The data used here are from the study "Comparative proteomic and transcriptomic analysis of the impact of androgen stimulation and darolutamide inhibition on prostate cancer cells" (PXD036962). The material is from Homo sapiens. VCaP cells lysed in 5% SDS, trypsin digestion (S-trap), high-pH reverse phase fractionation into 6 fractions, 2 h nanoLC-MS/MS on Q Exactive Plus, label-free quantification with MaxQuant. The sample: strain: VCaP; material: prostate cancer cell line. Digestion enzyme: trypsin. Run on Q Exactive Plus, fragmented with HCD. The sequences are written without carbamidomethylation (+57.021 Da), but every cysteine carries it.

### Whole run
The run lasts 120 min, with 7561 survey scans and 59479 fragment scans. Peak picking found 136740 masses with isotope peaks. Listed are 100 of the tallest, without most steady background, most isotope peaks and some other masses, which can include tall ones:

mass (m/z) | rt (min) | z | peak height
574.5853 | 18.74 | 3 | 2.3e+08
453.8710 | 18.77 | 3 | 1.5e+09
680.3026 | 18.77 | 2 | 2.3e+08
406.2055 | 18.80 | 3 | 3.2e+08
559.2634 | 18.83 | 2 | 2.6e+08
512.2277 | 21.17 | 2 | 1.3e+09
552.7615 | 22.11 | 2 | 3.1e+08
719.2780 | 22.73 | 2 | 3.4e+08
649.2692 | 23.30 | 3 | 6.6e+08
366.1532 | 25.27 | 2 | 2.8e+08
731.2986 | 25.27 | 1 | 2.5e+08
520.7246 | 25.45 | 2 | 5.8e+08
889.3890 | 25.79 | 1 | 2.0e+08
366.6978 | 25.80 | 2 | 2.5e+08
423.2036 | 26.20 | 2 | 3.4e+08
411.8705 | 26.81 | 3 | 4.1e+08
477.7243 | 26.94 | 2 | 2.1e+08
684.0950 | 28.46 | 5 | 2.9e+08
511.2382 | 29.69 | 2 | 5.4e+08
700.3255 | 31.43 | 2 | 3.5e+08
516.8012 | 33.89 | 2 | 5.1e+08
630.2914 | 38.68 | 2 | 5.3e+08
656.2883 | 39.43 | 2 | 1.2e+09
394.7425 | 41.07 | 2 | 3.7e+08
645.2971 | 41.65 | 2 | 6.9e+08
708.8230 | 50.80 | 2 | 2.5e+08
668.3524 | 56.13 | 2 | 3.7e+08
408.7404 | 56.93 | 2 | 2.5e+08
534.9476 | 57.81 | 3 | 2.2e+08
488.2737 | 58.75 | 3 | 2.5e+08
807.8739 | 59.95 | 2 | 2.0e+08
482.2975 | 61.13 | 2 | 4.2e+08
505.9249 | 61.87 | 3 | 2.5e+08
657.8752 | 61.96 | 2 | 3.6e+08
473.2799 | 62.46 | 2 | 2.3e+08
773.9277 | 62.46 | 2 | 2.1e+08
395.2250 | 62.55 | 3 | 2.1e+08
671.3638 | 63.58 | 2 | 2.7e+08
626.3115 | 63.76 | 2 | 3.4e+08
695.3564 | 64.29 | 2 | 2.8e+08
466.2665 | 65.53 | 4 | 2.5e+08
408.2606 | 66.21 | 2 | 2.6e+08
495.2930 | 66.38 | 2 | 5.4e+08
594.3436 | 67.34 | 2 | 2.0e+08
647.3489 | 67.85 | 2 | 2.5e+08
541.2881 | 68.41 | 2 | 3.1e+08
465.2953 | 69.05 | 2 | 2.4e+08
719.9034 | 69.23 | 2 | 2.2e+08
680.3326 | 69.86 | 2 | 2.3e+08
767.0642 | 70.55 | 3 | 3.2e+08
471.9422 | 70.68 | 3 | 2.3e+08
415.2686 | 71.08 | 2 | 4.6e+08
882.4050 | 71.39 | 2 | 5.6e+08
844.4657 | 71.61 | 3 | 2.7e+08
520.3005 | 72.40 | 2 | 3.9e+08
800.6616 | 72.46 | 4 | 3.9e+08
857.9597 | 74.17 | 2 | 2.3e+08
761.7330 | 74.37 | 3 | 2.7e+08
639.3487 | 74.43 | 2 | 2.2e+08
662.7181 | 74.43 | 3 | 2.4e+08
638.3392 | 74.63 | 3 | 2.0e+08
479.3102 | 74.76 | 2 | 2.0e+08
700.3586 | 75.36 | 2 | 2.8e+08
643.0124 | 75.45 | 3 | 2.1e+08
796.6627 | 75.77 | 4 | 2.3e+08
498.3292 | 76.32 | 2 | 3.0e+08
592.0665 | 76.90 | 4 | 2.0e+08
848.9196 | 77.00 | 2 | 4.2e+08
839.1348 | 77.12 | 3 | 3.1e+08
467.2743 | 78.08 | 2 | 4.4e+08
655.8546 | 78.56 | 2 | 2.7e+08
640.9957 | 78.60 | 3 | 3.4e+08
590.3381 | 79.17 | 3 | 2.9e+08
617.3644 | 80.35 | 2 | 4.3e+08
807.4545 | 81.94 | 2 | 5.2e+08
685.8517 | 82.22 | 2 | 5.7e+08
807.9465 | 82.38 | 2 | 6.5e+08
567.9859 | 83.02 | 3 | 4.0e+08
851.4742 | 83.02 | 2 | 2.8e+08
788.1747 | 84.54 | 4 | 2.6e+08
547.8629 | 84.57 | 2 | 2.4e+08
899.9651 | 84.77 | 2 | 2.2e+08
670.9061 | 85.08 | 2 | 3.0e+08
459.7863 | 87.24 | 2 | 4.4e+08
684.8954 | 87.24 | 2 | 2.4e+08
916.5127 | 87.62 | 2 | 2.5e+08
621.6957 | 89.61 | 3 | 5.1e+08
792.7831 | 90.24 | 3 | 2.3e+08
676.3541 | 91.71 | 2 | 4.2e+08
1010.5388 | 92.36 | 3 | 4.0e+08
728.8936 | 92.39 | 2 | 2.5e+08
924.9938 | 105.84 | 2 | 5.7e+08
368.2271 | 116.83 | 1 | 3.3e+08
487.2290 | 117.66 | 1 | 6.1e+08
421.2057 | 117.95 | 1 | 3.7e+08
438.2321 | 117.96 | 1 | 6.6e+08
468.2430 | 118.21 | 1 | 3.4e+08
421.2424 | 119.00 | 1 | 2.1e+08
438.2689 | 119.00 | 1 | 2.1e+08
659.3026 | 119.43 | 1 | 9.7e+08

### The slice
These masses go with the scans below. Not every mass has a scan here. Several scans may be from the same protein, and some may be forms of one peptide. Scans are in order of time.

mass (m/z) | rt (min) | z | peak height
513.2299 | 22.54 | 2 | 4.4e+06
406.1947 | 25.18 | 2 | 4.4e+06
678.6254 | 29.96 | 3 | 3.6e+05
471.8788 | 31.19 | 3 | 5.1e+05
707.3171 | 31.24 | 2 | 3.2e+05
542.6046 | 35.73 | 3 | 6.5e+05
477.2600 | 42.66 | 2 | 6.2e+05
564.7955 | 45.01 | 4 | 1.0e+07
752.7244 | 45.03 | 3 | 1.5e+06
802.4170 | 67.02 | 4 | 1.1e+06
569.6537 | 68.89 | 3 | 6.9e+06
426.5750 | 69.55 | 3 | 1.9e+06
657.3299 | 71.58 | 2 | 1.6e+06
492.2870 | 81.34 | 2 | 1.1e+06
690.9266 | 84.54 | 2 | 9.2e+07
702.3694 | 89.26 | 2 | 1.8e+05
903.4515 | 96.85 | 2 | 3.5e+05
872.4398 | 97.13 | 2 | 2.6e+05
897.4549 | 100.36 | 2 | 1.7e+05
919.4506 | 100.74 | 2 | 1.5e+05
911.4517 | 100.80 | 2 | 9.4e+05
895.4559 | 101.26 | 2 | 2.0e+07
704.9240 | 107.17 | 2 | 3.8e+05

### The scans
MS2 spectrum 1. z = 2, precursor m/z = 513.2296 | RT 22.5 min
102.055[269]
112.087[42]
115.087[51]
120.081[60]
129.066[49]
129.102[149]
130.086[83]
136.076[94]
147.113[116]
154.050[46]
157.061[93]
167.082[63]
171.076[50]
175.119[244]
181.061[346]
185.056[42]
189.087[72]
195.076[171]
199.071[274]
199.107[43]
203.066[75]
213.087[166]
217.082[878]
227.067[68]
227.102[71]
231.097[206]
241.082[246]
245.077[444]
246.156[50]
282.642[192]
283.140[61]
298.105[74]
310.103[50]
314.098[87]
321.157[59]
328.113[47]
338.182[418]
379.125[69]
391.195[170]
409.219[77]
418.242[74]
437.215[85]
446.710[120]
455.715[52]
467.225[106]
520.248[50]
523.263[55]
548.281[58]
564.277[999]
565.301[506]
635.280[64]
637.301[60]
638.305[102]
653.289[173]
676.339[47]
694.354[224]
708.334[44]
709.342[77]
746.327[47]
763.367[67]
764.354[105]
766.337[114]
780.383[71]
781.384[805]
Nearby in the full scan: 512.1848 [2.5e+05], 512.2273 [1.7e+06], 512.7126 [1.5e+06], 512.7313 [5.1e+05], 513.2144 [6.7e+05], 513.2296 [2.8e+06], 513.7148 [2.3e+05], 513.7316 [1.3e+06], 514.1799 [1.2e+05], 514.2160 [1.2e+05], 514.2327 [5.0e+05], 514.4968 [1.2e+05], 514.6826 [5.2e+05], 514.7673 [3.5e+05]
Peak identities:
ion	m/z
a2	217.082
y6	781.384
b2	245.077
Imm-E	102.055
y5	694.354
y6²⁺	391.195
y1-H2O	129.102
y7-H2O²⁺	446.710
y1	147.113
y6-NH3	764.354
b3-H2O	314.098
y1-NH3	130.086
y3	418.242
b2-H2O	227.067
y6-H2O	763.367
Imm-F	120.081
y4-NH3	548.281
y7²⁺	455.715
internal SEFR	520.248
y5-H2O	676.339
Imm-R-NH3	112.087
Shortlist:
- DESEFRDK: 0.99
Protein: Integrin alpha-V (ITGAV, P06756)

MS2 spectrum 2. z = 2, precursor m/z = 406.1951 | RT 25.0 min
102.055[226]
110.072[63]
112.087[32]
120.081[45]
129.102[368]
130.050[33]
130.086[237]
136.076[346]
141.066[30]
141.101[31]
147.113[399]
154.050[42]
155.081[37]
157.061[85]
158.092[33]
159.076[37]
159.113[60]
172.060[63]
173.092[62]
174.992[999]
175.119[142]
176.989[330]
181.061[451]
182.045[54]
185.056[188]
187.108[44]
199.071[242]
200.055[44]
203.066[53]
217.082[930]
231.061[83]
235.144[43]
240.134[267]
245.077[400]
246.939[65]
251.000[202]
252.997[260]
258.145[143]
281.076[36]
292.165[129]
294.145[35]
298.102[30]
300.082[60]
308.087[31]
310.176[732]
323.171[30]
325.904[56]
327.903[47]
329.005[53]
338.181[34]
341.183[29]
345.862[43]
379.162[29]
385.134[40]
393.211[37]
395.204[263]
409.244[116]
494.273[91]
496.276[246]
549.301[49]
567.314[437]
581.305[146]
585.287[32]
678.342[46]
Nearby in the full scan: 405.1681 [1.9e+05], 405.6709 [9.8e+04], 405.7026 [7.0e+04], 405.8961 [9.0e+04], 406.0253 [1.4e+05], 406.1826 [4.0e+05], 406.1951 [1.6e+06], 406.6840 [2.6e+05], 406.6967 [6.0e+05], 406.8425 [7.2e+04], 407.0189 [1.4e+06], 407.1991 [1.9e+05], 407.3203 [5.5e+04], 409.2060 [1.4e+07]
Peak identities:
ion	m/z
a2	217.082
y2	310.176
y5	567.314
b2	245.077
y1	147.113
y1-H2O	129.102
Imm-Y	136.076
internal ASV-H2O	240.134
y4	496.276
y1-NH3	130.086
Imm-E	102.055
internal ASV	258.145
y2-H2O	292.165
y3	409.244
y5-H2O	549.301
y6-H2O	678.342
b4-H2O	385.134
b3-H2O	298.102
Shortlist:
- DEASVYK: 0.99
Protein: Protein O-GlcNAcase (OGA, O60502)

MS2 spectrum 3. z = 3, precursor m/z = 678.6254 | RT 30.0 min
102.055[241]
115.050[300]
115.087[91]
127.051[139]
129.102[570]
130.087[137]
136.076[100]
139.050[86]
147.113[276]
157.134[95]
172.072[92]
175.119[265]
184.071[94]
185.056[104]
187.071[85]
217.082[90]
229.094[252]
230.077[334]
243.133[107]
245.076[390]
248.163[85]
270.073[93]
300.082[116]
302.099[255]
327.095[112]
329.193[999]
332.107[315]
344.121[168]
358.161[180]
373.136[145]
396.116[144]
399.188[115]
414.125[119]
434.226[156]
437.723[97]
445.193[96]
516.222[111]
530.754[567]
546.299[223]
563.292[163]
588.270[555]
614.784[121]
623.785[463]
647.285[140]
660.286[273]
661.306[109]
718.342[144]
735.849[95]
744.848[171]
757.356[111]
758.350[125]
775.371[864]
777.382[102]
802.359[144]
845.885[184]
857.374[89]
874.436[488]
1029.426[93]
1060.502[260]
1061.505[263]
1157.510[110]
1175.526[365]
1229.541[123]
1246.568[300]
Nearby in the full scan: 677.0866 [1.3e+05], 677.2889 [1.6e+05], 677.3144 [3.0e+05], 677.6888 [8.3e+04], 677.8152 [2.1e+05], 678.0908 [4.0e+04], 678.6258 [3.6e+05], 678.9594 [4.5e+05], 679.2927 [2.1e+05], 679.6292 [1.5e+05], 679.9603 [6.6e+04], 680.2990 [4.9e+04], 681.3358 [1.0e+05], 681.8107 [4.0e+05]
Peak identities:
ion	m/z
y7	775.371
y1-H2O	129.102
y10²⁺	530.754
y11²⁺	588.270
y8	874.436
y12²⁺	623.785
internal DE	245.076
y11	1175.526
internal ND	230.077
internal SDE	332.107
b2	115.050
y12	1246.568
y1	147.113
y10 iso1	1061.505
y10	1060.502
internal N[+0.9840]GE	302.099
b3	229.094
Imm-E	102.055
y4	546.299
y16²⁺	845.885
internal DEL	358.161
y14²⁺	744.848
b4	344.121
internal AN[+0.9840]GE	373.136
y6	718.342
y15²⁺	802.359
y1-NH3	130.087
y7-NH3	758.350
y12-NH3	1229.541
y12-H2O²⁺	614.784
b5-NH3	414.125
b4-NH3	327.095
y7-H2O	757.356
y11-H2O	1157.510
internal EL	243.133
y8²⁺	437.723
internal SDEL	445.193
y14-H2O²⁺	735.849
internal GN	172.072
internal DE-CO	217.082
internal AN[+0.9840]	187.071
Shortlist:
- GGNDSDELAN[+0.9840]GEVGGDRNEK: 0.99
Protein: Transport and Golgi organization protein 1 homolog (MIA3, Q5JRA6)

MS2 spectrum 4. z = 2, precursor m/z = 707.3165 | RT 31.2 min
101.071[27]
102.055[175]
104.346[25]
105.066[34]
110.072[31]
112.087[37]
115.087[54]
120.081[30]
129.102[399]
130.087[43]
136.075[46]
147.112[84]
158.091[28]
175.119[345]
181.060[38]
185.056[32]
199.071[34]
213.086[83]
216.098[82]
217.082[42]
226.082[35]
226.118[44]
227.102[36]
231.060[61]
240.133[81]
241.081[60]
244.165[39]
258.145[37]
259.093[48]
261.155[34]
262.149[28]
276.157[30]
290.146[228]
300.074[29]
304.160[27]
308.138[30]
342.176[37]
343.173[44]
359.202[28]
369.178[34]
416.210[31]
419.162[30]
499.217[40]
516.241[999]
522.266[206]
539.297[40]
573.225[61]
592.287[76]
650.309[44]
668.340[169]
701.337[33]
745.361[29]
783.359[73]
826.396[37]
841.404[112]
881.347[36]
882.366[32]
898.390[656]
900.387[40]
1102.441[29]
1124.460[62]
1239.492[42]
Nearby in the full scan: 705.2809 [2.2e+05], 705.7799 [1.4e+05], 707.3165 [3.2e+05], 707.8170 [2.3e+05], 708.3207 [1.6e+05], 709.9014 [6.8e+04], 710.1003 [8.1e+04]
Peak identities:
ion	m/z
y4	516.241
b8	898.390
y1	175.119
y2	290.146
Imm-E	102.055
y7	841.404
internal DP	213.086
y10²⁺	592.287
b7	783.359
b2	231.060
b5	573.225
internal EGR	343.173
y4-NH3	499.217
Imm-R-NH3	112.087
internal PE	227.102
y1-NH3	158.091
Shortlist:
- DDEGRPLDPEDR: 0.99
Protein: UV-stimulated scaffold protein A (UVSSA, Q2YD98)

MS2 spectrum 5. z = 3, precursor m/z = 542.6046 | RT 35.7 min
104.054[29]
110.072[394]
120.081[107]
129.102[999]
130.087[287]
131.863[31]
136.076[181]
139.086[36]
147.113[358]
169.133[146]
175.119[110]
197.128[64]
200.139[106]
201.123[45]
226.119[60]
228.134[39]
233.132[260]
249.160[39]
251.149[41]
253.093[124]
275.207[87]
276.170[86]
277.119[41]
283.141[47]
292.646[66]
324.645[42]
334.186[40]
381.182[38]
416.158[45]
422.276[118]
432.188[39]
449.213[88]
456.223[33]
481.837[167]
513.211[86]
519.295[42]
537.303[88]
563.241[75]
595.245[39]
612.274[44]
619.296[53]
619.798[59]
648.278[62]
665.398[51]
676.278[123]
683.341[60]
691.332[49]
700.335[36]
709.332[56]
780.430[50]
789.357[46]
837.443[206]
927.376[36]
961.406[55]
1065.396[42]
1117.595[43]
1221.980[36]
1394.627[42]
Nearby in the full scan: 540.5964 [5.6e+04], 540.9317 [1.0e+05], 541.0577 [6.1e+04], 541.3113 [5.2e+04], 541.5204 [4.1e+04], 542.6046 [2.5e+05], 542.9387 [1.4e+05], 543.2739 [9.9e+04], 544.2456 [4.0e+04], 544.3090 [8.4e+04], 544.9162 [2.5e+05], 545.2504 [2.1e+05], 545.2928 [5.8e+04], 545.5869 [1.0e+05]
Peak identities:
ion	m/z
y1-H2O	129.102
Imm-H	110.072
y1	147.113
y1-NH3	130.087
a2	233.132
y7	837.443
Imm-Y	136.076
internal HD	253.093
b5	676.278
y3	422.276
Imm-F	120.081
b4-CH4SO	449.213
y4	537.303
y2	275.207
internal FK	276.170
b4	513.211
b2-CH4SO	197.128
a5	648.278
y11²⁺	683.341
b8	961.406
y5	665.398
y6	780.430
b6	789.357
internal HDY	416.158
b5-CH4SO	612.274
y4-H2O	519.295
internal LH	251.149
b3-CH4SO	334.186
Imm-M	104.054
Shortlist:
- M[+15.9949]LHDYIGDKDFKK: 0.99
Protein: Puromycin-sensitive aminopeptidase (NPEPPS, P55786) (or a close relative)

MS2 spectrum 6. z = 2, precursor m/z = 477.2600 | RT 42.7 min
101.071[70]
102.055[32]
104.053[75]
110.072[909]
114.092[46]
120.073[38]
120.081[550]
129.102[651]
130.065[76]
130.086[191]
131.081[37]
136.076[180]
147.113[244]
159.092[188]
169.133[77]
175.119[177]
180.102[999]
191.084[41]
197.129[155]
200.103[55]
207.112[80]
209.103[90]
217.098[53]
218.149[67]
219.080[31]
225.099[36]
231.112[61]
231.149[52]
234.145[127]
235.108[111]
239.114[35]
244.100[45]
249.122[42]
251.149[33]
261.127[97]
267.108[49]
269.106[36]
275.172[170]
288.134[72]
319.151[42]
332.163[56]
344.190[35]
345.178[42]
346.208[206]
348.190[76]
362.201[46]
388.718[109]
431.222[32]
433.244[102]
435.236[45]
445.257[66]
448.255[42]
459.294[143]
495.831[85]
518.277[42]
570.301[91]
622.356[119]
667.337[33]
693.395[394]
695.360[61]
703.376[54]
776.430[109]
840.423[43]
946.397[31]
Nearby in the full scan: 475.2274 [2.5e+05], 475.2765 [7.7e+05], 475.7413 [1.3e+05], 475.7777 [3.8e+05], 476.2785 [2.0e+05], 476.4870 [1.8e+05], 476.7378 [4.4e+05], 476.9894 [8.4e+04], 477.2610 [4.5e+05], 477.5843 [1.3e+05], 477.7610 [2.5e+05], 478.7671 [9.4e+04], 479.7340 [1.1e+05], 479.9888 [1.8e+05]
Peak identities:
ion	m/z
y1-H2O	129.102
y7	693.395
y1	147.113
y4	346.208
y1-NH3	130.086
Imm-Y	136.076
y3	275.172
b2-CH4SO	197.129
y5	459.294
y6	622.356
y8-CH4SO	776.430
b2	261.127
internal AYL	348.190
Imm-M	104.053
y2	218.149
b3	332.163
internal AGA	200.103
y8	840.423
Shortlist:
- LM[+15.9949]AYLAGAK: 0.99
Protein: PAX-interacting protein 1 (PAXIP1, Q6ZW49)

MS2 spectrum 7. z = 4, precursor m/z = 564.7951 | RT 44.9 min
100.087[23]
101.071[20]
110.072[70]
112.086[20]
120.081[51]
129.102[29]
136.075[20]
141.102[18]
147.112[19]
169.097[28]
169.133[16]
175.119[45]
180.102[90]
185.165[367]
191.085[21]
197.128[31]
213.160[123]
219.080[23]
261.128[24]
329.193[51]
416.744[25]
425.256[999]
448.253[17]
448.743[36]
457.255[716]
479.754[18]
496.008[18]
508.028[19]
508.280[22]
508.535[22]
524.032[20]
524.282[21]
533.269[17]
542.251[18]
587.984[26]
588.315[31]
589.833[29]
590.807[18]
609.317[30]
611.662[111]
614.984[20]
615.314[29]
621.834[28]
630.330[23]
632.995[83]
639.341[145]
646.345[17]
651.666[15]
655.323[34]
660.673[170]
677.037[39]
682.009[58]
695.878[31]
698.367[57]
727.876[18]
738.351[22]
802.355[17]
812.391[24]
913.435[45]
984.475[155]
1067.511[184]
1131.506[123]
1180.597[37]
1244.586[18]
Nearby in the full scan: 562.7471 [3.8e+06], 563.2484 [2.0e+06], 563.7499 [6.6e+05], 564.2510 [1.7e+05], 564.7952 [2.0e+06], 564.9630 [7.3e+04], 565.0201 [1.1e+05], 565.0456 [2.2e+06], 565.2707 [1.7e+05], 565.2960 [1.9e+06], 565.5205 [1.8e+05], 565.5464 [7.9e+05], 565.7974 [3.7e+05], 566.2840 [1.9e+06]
Peak identities:
ion	m/z
y8-CH4SO²⁺	425.256
y8²⁺	457.255
a2	185.165
b2	213.160
y17³⁺	632.995
y18³⁺	682.009
y3	329.193
y1	175.119
y8-NH3²⁺	448.743
y13-CH4SO²⁺	695.878
y16³⁺	609.317
y11-CH4SO²⁺	589.833
y11²⁺	621.834
Imm-R-NH3	112.086
y13²⁺	727.876
Shortlist:
- VLM[+15.9949]ATNRPDTLDPALM[+15.9949]RPGR: 0.90
Protein: 26S proteasome regulatory subunit 7 (PSMC2, P35998)

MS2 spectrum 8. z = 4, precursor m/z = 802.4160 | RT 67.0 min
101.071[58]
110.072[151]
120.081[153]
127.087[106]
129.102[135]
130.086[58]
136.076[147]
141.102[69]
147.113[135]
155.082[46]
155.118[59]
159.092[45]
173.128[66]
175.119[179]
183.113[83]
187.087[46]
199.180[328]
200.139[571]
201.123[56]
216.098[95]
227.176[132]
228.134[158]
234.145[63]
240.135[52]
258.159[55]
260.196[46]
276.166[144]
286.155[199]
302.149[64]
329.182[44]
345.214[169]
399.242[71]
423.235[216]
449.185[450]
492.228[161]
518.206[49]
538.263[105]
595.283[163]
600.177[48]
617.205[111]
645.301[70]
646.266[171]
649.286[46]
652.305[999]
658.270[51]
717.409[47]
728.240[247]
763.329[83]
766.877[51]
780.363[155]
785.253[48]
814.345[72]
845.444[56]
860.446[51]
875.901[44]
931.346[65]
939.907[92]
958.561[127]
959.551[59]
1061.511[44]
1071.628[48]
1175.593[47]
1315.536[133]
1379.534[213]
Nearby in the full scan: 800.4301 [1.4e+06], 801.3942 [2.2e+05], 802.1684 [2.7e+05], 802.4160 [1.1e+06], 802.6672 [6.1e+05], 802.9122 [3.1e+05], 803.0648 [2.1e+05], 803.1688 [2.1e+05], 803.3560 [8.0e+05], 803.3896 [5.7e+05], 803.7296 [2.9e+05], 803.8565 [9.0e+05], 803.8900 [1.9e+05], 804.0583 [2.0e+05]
Peak identities:
ion	m/z
a2	200.139
y8²⁺	423.235
y3	345.214
b2	228.134
Imm-H	110.072
y1-H2O	129.102
y1	147.113
y9	958.561
Imm-Q	101.071
y1-NH3	130.086
internal QQM[+15.9949]N	518.206
y10	1071.628
y7	717.409
b3	329.182
Shortlist:
- NITNNADIQQM[+15.9949]NRPSNVAHILQTLSAPTK as its M+1 isotope: 0.80
- other: 0.20
Protein: PAX-interacting protein 1 (PAXIP1, Q6ZW49), if the peptide is right

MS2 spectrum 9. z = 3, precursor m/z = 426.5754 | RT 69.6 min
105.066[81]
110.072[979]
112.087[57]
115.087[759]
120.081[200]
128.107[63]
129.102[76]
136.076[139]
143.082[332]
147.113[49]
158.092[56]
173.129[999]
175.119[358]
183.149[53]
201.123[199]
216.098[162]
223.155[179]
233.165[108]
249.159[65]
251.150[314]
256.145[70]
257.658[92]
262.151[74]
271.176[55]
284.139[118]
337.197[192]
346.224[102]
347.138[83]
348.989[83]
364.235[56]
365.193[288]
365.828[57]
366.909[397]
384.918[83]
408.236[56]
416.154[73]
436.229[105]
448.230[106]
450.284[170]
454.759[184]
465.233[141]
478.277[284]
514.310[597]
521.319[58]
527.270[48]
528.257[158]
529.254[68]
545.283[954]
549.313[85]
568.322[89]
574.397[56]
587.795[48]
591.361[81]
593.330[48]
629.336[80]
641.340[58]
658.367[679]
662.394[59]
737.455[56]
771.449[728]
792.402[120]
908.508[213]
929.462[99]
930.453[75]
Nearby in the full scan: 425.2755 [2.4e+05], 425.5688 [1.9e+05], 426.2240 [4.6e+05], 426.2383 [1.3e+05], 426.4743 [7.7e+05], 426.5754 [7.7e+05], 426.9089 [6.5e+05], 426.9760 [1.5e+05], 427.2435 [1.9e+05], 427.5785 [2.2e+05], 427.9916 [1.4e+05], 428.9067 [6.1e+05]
Peak identities:
ion	m/z
Imm-H	110.072
y4	545.283
a2	115.087
y6	771.449
y5	658.367
y1	175.119
b2	143.082
internal LH	251.150
internal GGLH	365.193
y7	908.508
y7²⁺	454.759
internal LH-CO	223.155
y4-NH3	528.257
internal PW	284.139
y3	448.230
y10²⁺	568.322
y2	262.151
internal PW-CO	256.145
y5-NH3	641.340
Imm-R-NH3	112.087
y1-NH3	158.092
internal LHL	364.235
y4-H2O	527.270
Shortlist:
- AAGGLHLLPWSR: 0.99
Protein: Uncharacterized protein KIAA2013 (KIAA2013, Q8IYS2)

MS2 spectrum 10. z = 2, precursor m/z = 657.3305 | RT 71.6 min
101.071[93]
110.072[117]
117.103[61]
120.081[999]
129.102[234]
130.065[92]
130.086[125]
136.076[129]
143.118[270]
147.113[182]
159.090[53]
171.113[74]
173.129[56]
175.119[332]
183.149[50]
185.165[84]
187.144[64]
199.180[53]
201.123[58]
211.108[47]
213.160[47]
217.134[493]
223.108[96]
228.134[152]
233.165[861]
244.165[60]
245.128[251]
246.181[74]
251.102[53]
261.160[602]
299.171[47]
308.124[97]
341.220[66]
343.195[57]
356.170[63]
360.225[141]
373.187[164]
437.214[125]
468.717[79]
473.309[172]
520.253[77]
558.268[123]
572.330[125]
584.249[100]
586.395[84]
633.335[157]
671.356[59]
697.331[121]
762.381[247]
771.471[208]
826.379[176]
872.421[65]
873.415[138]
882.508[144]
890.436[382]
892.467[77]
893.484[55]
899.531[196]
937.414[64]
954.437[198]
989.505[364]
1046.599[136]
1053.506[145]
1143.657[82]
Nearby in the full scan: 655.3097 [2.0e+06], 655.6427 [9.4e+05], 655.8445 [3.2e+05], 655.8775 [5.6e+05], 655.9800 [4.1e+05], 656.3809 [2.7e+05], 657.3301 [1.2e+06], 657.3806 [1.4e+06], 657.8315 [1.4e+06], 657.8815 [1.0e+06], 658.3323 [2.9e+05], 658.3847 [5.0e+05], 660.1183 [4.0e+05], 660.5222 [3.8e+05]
Peak identities:
ion	m/z
Imm-F	120.081
a2	233.165
b2	261.160
y7-CH4SO	890.436
y8-CH4SO	989.505
y1	175.119
y6-CH4SO	762.381
y7	954.437
y6	826.379
y5-CH4SO	633.335
y8	1053.506
b3	360.225
y3	437.214
y5	697.331
y4	584.249
Imm-Q	101.071
y7-H2O²⁺	468.717
y4-CH4SO	520.253
internal LVQ	341.220
y7-NH3	937.414
Shortlist:
- FLVQEIM[+15.9949]FDR: 0.99
Protein: Condensin-2 complex subunit D3 (NCAPD3, P42695)

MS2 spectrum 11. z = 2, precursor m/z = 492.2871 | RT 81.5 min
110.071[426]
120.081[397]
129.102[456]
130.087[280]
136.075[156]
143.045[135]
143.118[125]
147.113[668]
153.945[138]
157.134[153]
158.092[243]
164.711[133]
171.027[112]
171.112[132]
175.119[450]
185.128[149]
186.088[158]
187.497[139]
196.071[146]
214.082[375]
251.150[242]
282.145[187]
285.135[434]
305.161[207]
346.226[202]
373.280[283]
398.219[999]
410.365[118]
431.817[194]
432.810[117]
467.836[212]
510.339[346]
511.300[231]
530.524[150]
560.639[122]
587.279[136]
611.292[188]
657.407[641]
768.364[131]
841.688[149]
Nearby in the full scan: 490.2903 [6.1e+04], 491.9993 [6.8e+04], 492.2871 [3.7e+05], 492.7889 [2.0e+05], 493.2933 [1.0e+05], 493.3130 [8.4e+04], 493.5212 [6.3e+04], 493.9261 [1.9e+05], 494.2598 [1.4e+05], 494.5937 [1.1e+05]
Peak identities:
ion	m/z
internal IFH	398.219
y1	147.113
y5	657.407
y1-H2O	129.102
Imm-H	110.071
Imm-F	120.081
b2	214.082
y4	510.339
y3	373.280
y1-NH3	130.087
internal IFHL	511.300
b5	611.292
a2	186.088
b2-H2O	196.071
b1	143.045
Shortlist:
- [+27.9949]-NAIFHLLK: 0.80
- other: 0.20
Protein: Condensin-2 complex subunit D3 (NCAPD3, P42695), if the peptide is right

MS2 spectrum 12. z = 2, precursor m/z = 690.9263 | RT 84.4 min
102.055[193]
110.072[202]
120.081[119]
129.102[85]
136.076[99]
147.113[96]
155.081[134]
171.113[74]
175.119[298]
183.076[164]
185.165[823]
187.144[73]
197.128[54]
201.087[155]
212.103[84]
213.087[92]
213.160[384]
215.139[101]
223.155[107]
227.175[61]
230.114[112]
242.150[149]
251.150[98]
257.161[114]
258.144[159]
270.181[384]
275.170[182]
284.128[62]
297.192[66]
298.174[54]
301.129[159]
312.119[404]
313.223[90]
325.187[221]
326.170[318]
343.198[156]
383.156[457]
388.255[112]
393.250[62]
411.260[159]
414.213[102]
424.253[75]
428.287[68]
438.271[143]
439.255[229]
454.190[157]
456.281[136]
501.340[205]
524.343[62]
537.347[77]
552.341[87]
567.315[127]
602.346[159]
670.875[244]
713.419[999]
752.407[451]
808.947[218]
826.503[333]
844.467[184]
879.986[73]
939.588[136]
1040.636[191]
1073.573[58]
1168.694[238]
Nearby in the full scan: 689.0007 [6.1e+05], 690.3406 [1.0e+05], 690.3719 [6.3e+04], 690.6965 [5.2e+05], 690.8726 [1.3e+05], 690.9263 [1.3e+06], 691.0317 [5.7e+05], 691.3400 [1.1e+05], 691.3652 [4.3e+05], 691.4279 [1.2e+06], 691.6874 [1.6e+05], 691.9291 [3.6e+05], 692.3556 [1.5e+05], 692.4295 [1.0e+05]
Peak identities:
ion	m/z
y6	713.419
a2	185.165
b3	270.181
b2	213.160
y7	826.503
internal LPD	326.170
y11	1168.694
internal LLPD	439.255
y4	501.340
y9	1040.636
y2	275.170
y2-NH3	258.144
internal LGAT	343.198
internal LGA	242.150
y8	939.588
internal PDLIQ	567.315
y2-H2O	257.161
internal GAT	230.114
y3	388.255
y1	147.113
y1-H2O	129.102
internal GAT-H2O	212.103
b5-H2O	424.253
Shortlist:
- VLGATLLPDLIQK: 0.99
Protein: Puromycin-sensitive aminopeptidase (NPEPPS, P55786)

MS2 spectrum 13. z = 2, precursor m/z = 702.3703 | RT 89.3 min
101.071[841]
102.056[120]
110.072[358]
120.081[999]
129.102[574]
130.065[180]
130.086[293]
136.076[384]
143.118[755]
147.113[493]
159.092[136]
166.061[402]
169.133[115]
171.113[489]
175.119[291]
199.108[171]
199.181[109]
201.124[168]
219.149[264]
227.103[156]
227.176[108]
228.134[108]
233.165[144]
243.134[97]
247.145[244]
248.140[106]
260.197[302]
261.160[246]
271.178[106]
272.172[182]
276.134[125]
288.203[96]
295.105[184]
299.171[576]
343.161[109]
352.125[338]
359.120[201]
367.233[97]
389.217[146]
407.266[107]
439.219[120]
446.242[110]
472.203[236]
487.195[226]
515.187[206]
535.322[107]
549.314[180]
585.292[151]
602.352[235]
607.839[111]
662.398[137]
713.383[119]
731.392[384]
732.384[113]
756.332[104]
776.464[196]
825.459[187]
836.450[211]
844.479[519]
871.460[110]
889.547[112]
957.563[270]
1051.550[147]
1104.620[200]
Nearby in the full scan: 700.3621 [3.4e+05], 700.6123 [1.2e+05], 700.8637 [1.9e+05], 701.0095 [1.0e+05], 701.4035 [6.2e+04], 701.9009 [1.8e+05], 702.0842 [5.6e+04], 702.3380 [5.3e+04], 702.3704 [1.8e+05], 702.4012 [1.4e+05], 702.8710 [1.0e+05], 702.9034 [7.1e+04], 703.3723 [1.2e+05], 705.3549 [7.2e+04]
Peak identities:
ion	m/z
Imm-F	120.081
internal GAIG	299.171
y1-H2O	129.102
y1	147.113
b1	166.061
Imm-Y	136.076
Imm-H	110.072
b3	352.125
y2	260.197
y1-NH3	130.086
a4	487.195
b4	515.187
y8	776.464
b2	295.105
internal IGAF	389.217
internal GAF	276.134
Imm-E	102.056
y9	889.547
y5	535.322
y3	407.266
b7	756.332
Shortlist:
- [+27.9949]-HEGYLGAIGAFLK: 0.90
Protein: 4'-phosphopantetheine phosphatase (PANK4, Q9NVE7)

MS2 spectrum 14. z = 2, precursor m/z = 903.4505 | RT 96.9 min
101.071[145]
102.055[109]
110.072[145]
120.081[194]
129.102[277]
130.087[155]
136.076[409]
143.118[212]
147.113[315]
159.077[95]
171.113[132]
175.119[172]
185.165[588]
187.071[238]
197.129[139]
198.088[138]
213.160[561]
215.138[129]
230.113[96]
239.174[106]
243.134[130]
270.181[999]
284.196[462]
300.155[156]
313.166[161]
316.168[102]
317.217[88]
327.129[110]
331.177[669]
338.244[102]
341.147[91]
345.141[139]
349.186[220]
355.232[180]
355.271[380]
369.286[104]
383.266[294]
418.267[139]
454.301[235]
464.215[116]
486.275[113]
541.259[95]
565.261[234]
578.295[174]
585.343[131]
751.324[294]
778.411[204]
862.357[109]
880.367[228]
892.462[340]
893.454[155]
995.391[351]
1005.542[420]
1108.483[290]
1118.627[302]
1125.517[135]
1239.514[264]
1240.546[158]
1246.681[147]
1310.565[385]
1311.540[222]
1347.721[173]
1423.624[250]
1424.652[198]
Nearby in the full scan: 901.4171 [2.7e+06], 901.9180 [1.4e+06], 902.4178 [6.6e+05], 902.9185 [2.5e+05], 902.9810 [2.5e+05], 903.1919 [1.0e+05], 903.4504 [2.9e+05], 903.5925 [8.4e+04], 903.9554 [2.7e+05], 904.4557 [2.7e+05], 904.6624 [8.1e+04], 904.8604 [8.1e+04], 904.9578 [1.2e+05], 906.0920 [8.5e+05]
Peak identities:
ion	m/z
b3	270.181
y2-H2O	331.177
a2	185.165
b2	213.160
internal LGI	284.196
y11	1310.565
a4	355.271
y8	995.391
y1	147.113
y6	751.324
b4	383.266
y9	1108.483
y1-H2O	129.102
y10	1239.514
y12	1423.624
y4	565.261
y7	880.367
y2	349.186
internal GILA	355.232
y1-NH3	130.087
y3	464.215
Imm-E	102.055
y7-H2O	862.357
internal LAM	316.168
Shortlist:
- VLGILAMIDEGETDW[+15.9949]K: 0.90
Protein: Inorganic pyrophosphatase (PPA1, Q15181)

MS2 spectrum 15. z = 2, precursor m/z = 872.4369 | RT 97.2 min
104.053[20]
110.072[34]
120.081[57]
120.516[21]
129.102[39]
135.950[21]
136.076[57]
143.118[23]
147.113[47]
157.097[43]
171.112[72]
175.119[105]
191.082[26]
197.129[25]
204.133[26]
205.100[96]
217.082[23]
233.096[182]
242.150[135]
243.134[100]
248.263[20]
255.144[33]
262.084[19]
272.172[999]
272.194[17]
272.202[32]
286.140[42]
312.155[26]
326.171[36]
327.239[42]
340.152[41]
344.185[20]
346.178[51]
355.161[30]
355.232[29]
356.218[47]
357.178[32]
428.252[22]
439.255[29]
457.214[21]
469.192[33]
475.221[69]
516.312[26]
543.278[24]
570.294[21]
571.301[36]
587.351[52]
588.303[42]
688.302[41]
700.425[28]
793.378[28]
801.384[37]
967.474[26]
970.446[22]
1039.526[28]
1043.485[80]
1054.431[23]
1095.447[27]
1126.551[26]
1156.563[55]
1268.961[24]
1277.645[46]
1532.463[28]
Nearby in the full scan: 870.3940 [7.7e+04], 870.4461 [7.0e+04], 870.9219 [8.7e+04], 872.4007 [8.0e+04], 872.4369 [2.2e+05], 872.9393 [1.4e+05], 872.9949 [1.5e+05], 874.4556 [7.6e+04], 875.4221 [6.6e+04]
Peak identities:
ion	m/z
y2	272.172
b2	233.096
internal QL	242.150
y1	175.119
internal LE	243.134
a2	205.100
y9	1043.485
b4	475.221
Imm-F	120.081
y10	1156.563
b3	346.178
internal LEL	356.218
b5	588.303
y6	688.302
y7	801.384
y2-NH3	255.144
b5-H2O	570.294
b4-H2O	457.214
Imm-M	104.053
Shortlist:
- TMLELINQLD[-18.0106]GFDPR: 0.45
- TMLELINQLDGFD[-18.0106]PR: 0.45
Protein: 26S proteasome regulatory subunit 7 (PSMC2, P35998)

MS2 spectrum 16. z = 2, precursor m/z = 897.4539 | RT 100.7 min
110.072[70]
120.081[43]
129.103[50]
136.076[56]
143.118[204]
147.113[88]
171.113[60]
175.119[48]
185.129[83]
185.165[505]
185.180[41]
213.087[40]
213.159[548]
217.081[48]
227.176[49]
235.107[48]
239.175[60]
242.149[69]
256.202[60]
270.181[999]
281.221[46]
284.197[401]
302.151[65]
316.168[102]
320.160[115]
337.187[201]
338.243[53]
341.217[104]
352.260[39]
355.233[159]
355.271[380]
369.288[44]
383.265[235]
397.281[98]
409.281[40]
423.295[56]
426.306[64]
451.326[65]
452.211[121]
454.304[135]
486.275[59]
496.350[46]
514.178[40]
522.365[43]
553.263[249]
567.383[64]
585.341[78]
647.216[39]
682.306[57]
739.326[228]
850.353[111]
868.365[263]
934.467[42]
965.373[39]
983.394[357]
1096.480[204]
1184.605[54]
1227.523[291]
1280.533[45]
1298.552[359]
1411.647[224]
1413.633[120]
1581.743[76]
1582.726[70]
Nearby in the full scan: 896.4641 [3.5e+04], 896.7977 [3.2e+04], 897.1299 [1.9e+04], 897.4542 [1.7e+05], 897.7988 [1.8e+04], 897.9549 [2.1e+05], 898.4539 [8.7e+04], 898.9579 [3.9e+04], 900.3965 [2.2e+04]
Relative to scan 14, the neutral mass is about 11.99 Da lighter. The peaks in common include that scan's b2, b3, b4 and y1. Moved by the same mass: scan 14's y2 to 337.187, y3 to 452.211, y4 to 553.263, y6 to 739.326, y7 to 868.365.
Peak identities:
ion	m/z
b3	270.181
b2	213.159
a2	185.165
internal LGI	284.197
a4	355.271
y11	1298.552
y8	983.394
y10	1227.523
y7	868.365
y4	553.263
b4	383.265
y6	739.326
y12	1411.647
y9	1096.480
internal LG-CO	143.118
y2	337.187
internal GILA	355.233
y3	452.211
y2-NH3	320.160
y7-H2O	850.353
internal LAM	316.168
internal LGIL	397.281
y1	147.113
internal LA	185.129
y14	1581.743
b6	567.383
internal LG	171.113
y5	682.306
y1-H2O	129.103
internal IL	227.176
internal TD	217.081
b5	496.350
y11-H2O	1280.533
y8-H2O	965.373
Shortlist:
- VLGILAMIDEGETDW[+3.9949]K: 0.90
Protein: Inorganic pyrophosphatase (PPA1, Q15181)

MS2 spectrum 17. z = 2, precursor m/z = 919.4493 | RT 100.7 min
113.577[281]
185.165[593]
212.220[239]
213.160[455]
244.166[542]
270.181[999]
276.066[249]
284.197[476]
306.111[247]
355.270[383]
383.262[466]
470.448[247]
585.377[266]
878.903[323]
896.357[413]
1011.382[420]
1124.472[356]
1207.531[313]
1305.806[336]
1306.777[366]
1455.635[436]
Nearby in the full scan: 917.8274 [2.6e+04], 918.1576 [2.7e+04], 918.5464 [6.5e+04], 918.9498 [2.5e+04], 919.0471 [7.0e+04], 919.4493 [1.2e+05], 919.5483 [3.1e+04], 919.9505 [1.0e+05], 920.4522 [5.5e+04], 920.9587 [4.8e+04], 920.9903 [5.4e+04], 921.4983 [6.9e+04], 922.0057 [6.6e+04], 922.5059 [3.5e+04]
Peak identities:
ion	m/z
b3	270.181
a2	185.165
internal LGI	284.197
b4	383.262
b2	213.160
y12	1455.635
y8	1011.382
y7	896.357
a4	355.270
y9	1124.472
Shortlist:
- VLGILAM[+15.9949]IDEGETDW[+31.9898]K: 0.35
- other: 0.65
Protein: Inorganic pyrophosphatase (PPA1, Q15181), if the peptide is right

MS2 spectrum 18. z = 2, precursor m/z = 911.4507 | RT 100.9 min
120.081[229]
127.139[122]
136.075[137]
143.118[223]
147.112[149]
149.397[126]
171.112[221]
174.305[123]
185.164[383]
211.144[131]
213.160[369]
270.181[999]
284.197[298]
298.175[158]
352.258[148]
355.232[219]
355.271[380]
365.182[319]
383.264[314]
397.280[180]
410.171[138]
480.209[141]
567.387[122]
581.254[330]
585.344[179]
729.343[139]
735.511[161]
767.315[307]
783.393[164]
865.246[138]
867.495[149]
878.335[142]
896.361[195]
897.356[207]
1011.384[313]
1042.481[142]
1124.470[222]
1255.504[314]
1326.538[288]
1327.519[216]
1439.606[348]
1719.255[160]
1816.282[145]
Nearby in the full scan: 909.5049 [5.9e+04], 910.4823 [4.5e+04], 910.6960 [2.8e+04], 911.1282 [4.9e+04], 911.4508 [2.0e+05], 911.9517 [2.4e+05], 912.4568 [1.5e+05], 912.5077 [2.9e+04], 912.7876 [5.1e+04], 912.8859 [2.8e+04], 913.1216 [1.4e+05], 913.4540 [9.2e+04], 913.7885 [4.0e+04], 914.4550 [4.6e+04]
Compared with scan 14, this peptide measures about 16.00 Da heavier. The peaks in common include that scan's b2, b3, b4 and y1. Moved by the same mass: scan 14's y2 to 365.182, y3 to 480.209, y4 to 581.254, y6 to 767.315, y7 to 896.361.
Peak identities:
ion	m/z
b3	270.181
a2	185.164
a4	355.271
b2	213.160
y4	581.254
y2	365.182
y10	1255.504
b4	383.264
y8	1011.384
y6	767.315
internal LGI	284.197
y11	1326.538
internal LG-CO	143.118
y9	1124.470
internal LG	171.112
internal GILA	355.232
y7 iso1	897.356
y7	896.361
internal LGIL	397.280
y1	147.112
y3	480.209
b6	567.387
Shortlist:
- VLGILAMIDEGETDW[+31.9898]K: 0.90
Protein: Inorganic pyrophosphatase (PPA1, Q15181)

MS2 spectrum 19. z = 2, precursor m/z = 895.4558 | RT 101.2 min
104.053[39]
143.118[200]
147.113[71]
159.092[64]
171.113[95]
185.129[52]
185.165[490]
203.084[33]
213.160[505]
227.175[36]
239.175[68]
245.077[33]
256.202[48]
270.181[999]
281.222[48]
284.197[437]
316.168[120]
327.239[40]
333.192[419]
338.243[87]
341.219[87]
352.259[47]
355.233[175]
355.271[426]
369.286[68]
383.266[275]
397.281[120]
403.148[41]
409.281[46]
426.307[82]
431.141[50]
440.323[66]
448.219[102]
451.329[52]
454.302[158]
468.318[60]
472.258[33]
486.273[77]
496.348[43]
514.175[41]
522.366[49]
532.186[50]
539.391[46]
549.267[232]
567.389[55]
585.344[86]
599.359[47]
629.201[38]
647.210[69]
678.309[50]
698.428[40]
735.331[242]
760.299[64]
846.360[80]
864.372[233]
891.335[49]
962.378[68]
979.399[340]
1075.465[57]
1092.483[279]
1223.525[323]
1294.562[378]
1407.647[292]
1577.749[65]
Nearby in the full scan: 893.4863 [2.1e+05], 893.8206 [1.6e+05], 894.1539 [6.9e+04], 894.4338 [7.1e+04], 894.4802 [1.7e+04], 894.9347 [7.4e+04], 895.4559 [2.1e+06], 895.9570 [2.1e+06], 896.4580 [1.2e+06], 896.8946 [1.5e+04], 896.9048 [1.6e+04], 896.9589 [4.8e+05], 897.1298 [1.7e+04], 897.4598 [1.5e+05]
Against scan 16, this peptide measures about 4.00 Da lighter. Recurring here: that scan's b2, b3, b4, b5, b6 and y1. Moved by the same mass: scan 16's y2 to 333.192, y3 to 448.219, y4 to 549.267, y5 to 678.309, y6 to 735.331.
Peak identities:
ion	m/z
b3	270.181
b2	213.160
a2	185.165
internal LGI	284.197
a4	355.271
y2	333.192
y11	1294.562
y8	979.399
y10	1223.525
y12	1407.647
y9	1092.483
b4	383.266
y6	735.331
y7	864.372
y4	549.267
internal LG-CO	143.118
internal GILA	355.233
y2-NH3	316.168
internal LGIL	397.281
y3	448.219
internal LG	171.113
y7-H2O	846.360
y1	147.113
y8-NH3	962.378
y14	1577.749
Imm-W	159.092
y9-NH3	1075.465
b6	567.389
internal LA	185.129
internal DEGE	431.141
y5	678.309
a6	539.391
b5	496.348
internal GETD	403.148
b7	698.428
Imm-M	104.053
internal IL	227.175
internal DE	245.077
internal AM	203.084
Shortlist:
- VLGILAMIDEGETDWK: 0.99
Protein: Inorganic pyrophosphatase (PPA1, Q15181)

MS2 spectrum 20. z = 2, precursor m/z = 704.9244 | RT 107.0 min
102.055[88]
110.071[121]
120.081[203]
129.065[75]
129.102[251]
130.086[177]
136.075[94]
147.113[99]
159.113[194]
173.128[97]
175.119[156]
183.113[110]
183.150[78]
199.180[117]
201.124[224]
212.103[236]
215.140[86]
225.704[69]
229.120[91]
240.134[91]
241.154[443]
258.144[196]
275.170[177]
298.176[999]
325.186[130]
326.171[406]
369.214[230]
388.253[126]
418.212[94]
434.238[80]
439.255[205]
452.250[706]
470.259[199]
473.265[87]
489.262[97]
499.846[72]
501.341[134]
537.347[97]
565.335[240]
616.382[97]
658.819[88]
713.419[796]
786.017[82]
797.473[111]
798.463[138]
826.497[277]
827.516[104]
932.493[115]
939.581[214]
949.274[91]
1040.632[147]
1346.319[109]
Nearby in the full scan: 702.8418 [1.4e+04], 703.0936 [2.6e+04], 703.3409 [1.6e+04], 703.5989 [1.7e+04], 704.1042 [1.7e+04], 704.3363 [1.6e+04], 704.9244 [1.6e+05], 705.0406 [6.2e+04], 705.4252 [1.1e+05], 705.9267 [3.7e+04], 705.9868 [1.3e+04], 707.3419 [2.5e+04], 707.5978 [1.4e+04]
Relative to scan 12, the neutral mass is about 28.00 Da heavier. Shared peaks include that scan's y1, y2, y3, y4, y6, y7, y8 and y9. Moved by the same mass: that scan's b2 to 241.154, b3 to 298.176.
Peak identities:
ion	m/z
b3	298.176
y6	713.419
b5-H2O	452.250
b2	241.154
internal LPD	326.171
y7	826.497
y1-H2O	129.102
b6-H2O	565.335
b4	369.214
internal DL-CO	201.124
y8	939.581
internal LLPD	439.255
b5	470.259
y2-NH3	258.144
y1-NH3	130.086
y2	275.170
y9	1040.632
y4	501.341
y3	388.253
y1	147.113
internal DL	229.120
internal TL	215.140
internal GA	129.065
Shortlist:
- [+27.9949]-VLGATLLPDLIQK: 0.90
Protein: Puromycin-sensitive aminopeptidase (NPEPPS, P55786)

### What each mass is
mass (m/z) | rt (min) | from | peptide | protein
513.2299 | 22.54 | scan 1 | DESEFRDK | ITGAV
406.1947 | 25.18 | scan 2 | DEASVYK | OGA
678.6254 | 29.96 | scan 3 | GGNDSDELAN[+0.9840]GEVGGDRNEK | MIA3
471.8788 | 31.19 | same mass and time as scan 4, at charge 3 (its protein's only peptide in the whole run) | DDEGRPLDPEDR | UVSSA (rests on one peptide)
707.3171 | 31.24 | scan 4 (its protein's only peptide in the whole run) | DDEGRPLDPEDR | UVSSA (rests on one peptide)
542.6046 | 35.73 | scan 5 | M[+15.9949]LHDYIGDKDFKK | NPEPPS (or a close relative)
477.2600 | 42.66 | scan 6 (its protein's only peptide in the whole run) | LM[+15.9949]AYLAGAK | PAXIP1 (rests on one peptide)
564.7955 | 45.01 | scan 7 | VLM[+15.9949]ATNRPDTLDPALM[+15.9949]RPGR | PSMC2
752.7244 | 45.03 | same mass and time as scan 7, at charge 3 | VLM[+15.9949]ATNRPDTLDPALM[+15.9949]RPGR | PSMC2
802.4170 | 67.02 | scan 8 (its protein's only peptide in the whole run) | NITNNADIQQM[+15.9949]NRPSNVAHILQTLSAPTK as its M+1 isotope (uncertain) | PAXIP1, if the peptide is right (rests on one peptide)
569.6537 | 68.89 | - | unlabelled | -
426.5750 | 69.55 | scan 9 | AAGGLHLLPWSR | KIAA2013
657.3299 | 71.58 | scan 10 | FLVQEIM[+15.9949]FDR | NCAPD3
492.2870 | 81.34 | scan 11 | [+27.9949]-NAIFHLLK (uncertain) | NCAPD3, if the peptide is right
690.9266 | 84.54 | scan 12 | VLGATLLPDLIQK | NPEPPS
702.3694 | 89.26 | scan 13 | [+27.9949]-HEGYLGAIGAFLK | PANK4
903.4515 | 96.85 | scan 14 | VLGILAMIDEGETDW[+15.9949]K | PPA1
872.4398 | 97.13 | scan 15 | TMLELINQLD[-18.0106]GFDPR (site uncertain) | PSMC2
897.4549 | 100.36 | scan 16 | VLGILAMIDEGETDW[+3.9949]K | PPA1
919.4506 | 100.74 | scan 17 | VLGILAM[+15.9949]IDEGETDW[+31.9898]K (only a guess) | PPA1, if the peptide is right
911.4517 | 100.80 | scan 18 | VLGILAMIDEGETDW[+31.9898]K | PPA1
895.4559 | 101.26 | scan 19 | VLGILAMIDEGETDWK | PPA1
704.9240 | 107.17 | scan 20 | [+27.9949]-VLGATLLPDLIQK | NPEPPS

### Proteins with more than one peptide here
- Scans 5, 12 and 20: 2 peptides of Puromycin-sensitive aminopeptidase (NPEPPS, P55786). These scans cover residues 447-459 and 782-794 of its 919 residues. 1 of the peptides could also come from a close relative.
- Scans 7 and 15: 2 peptides of 26S proteasome regulatory subunit 7 (PSMC2, P35998). These scans cover residues 298-312 and 317-336 of its 433 residues.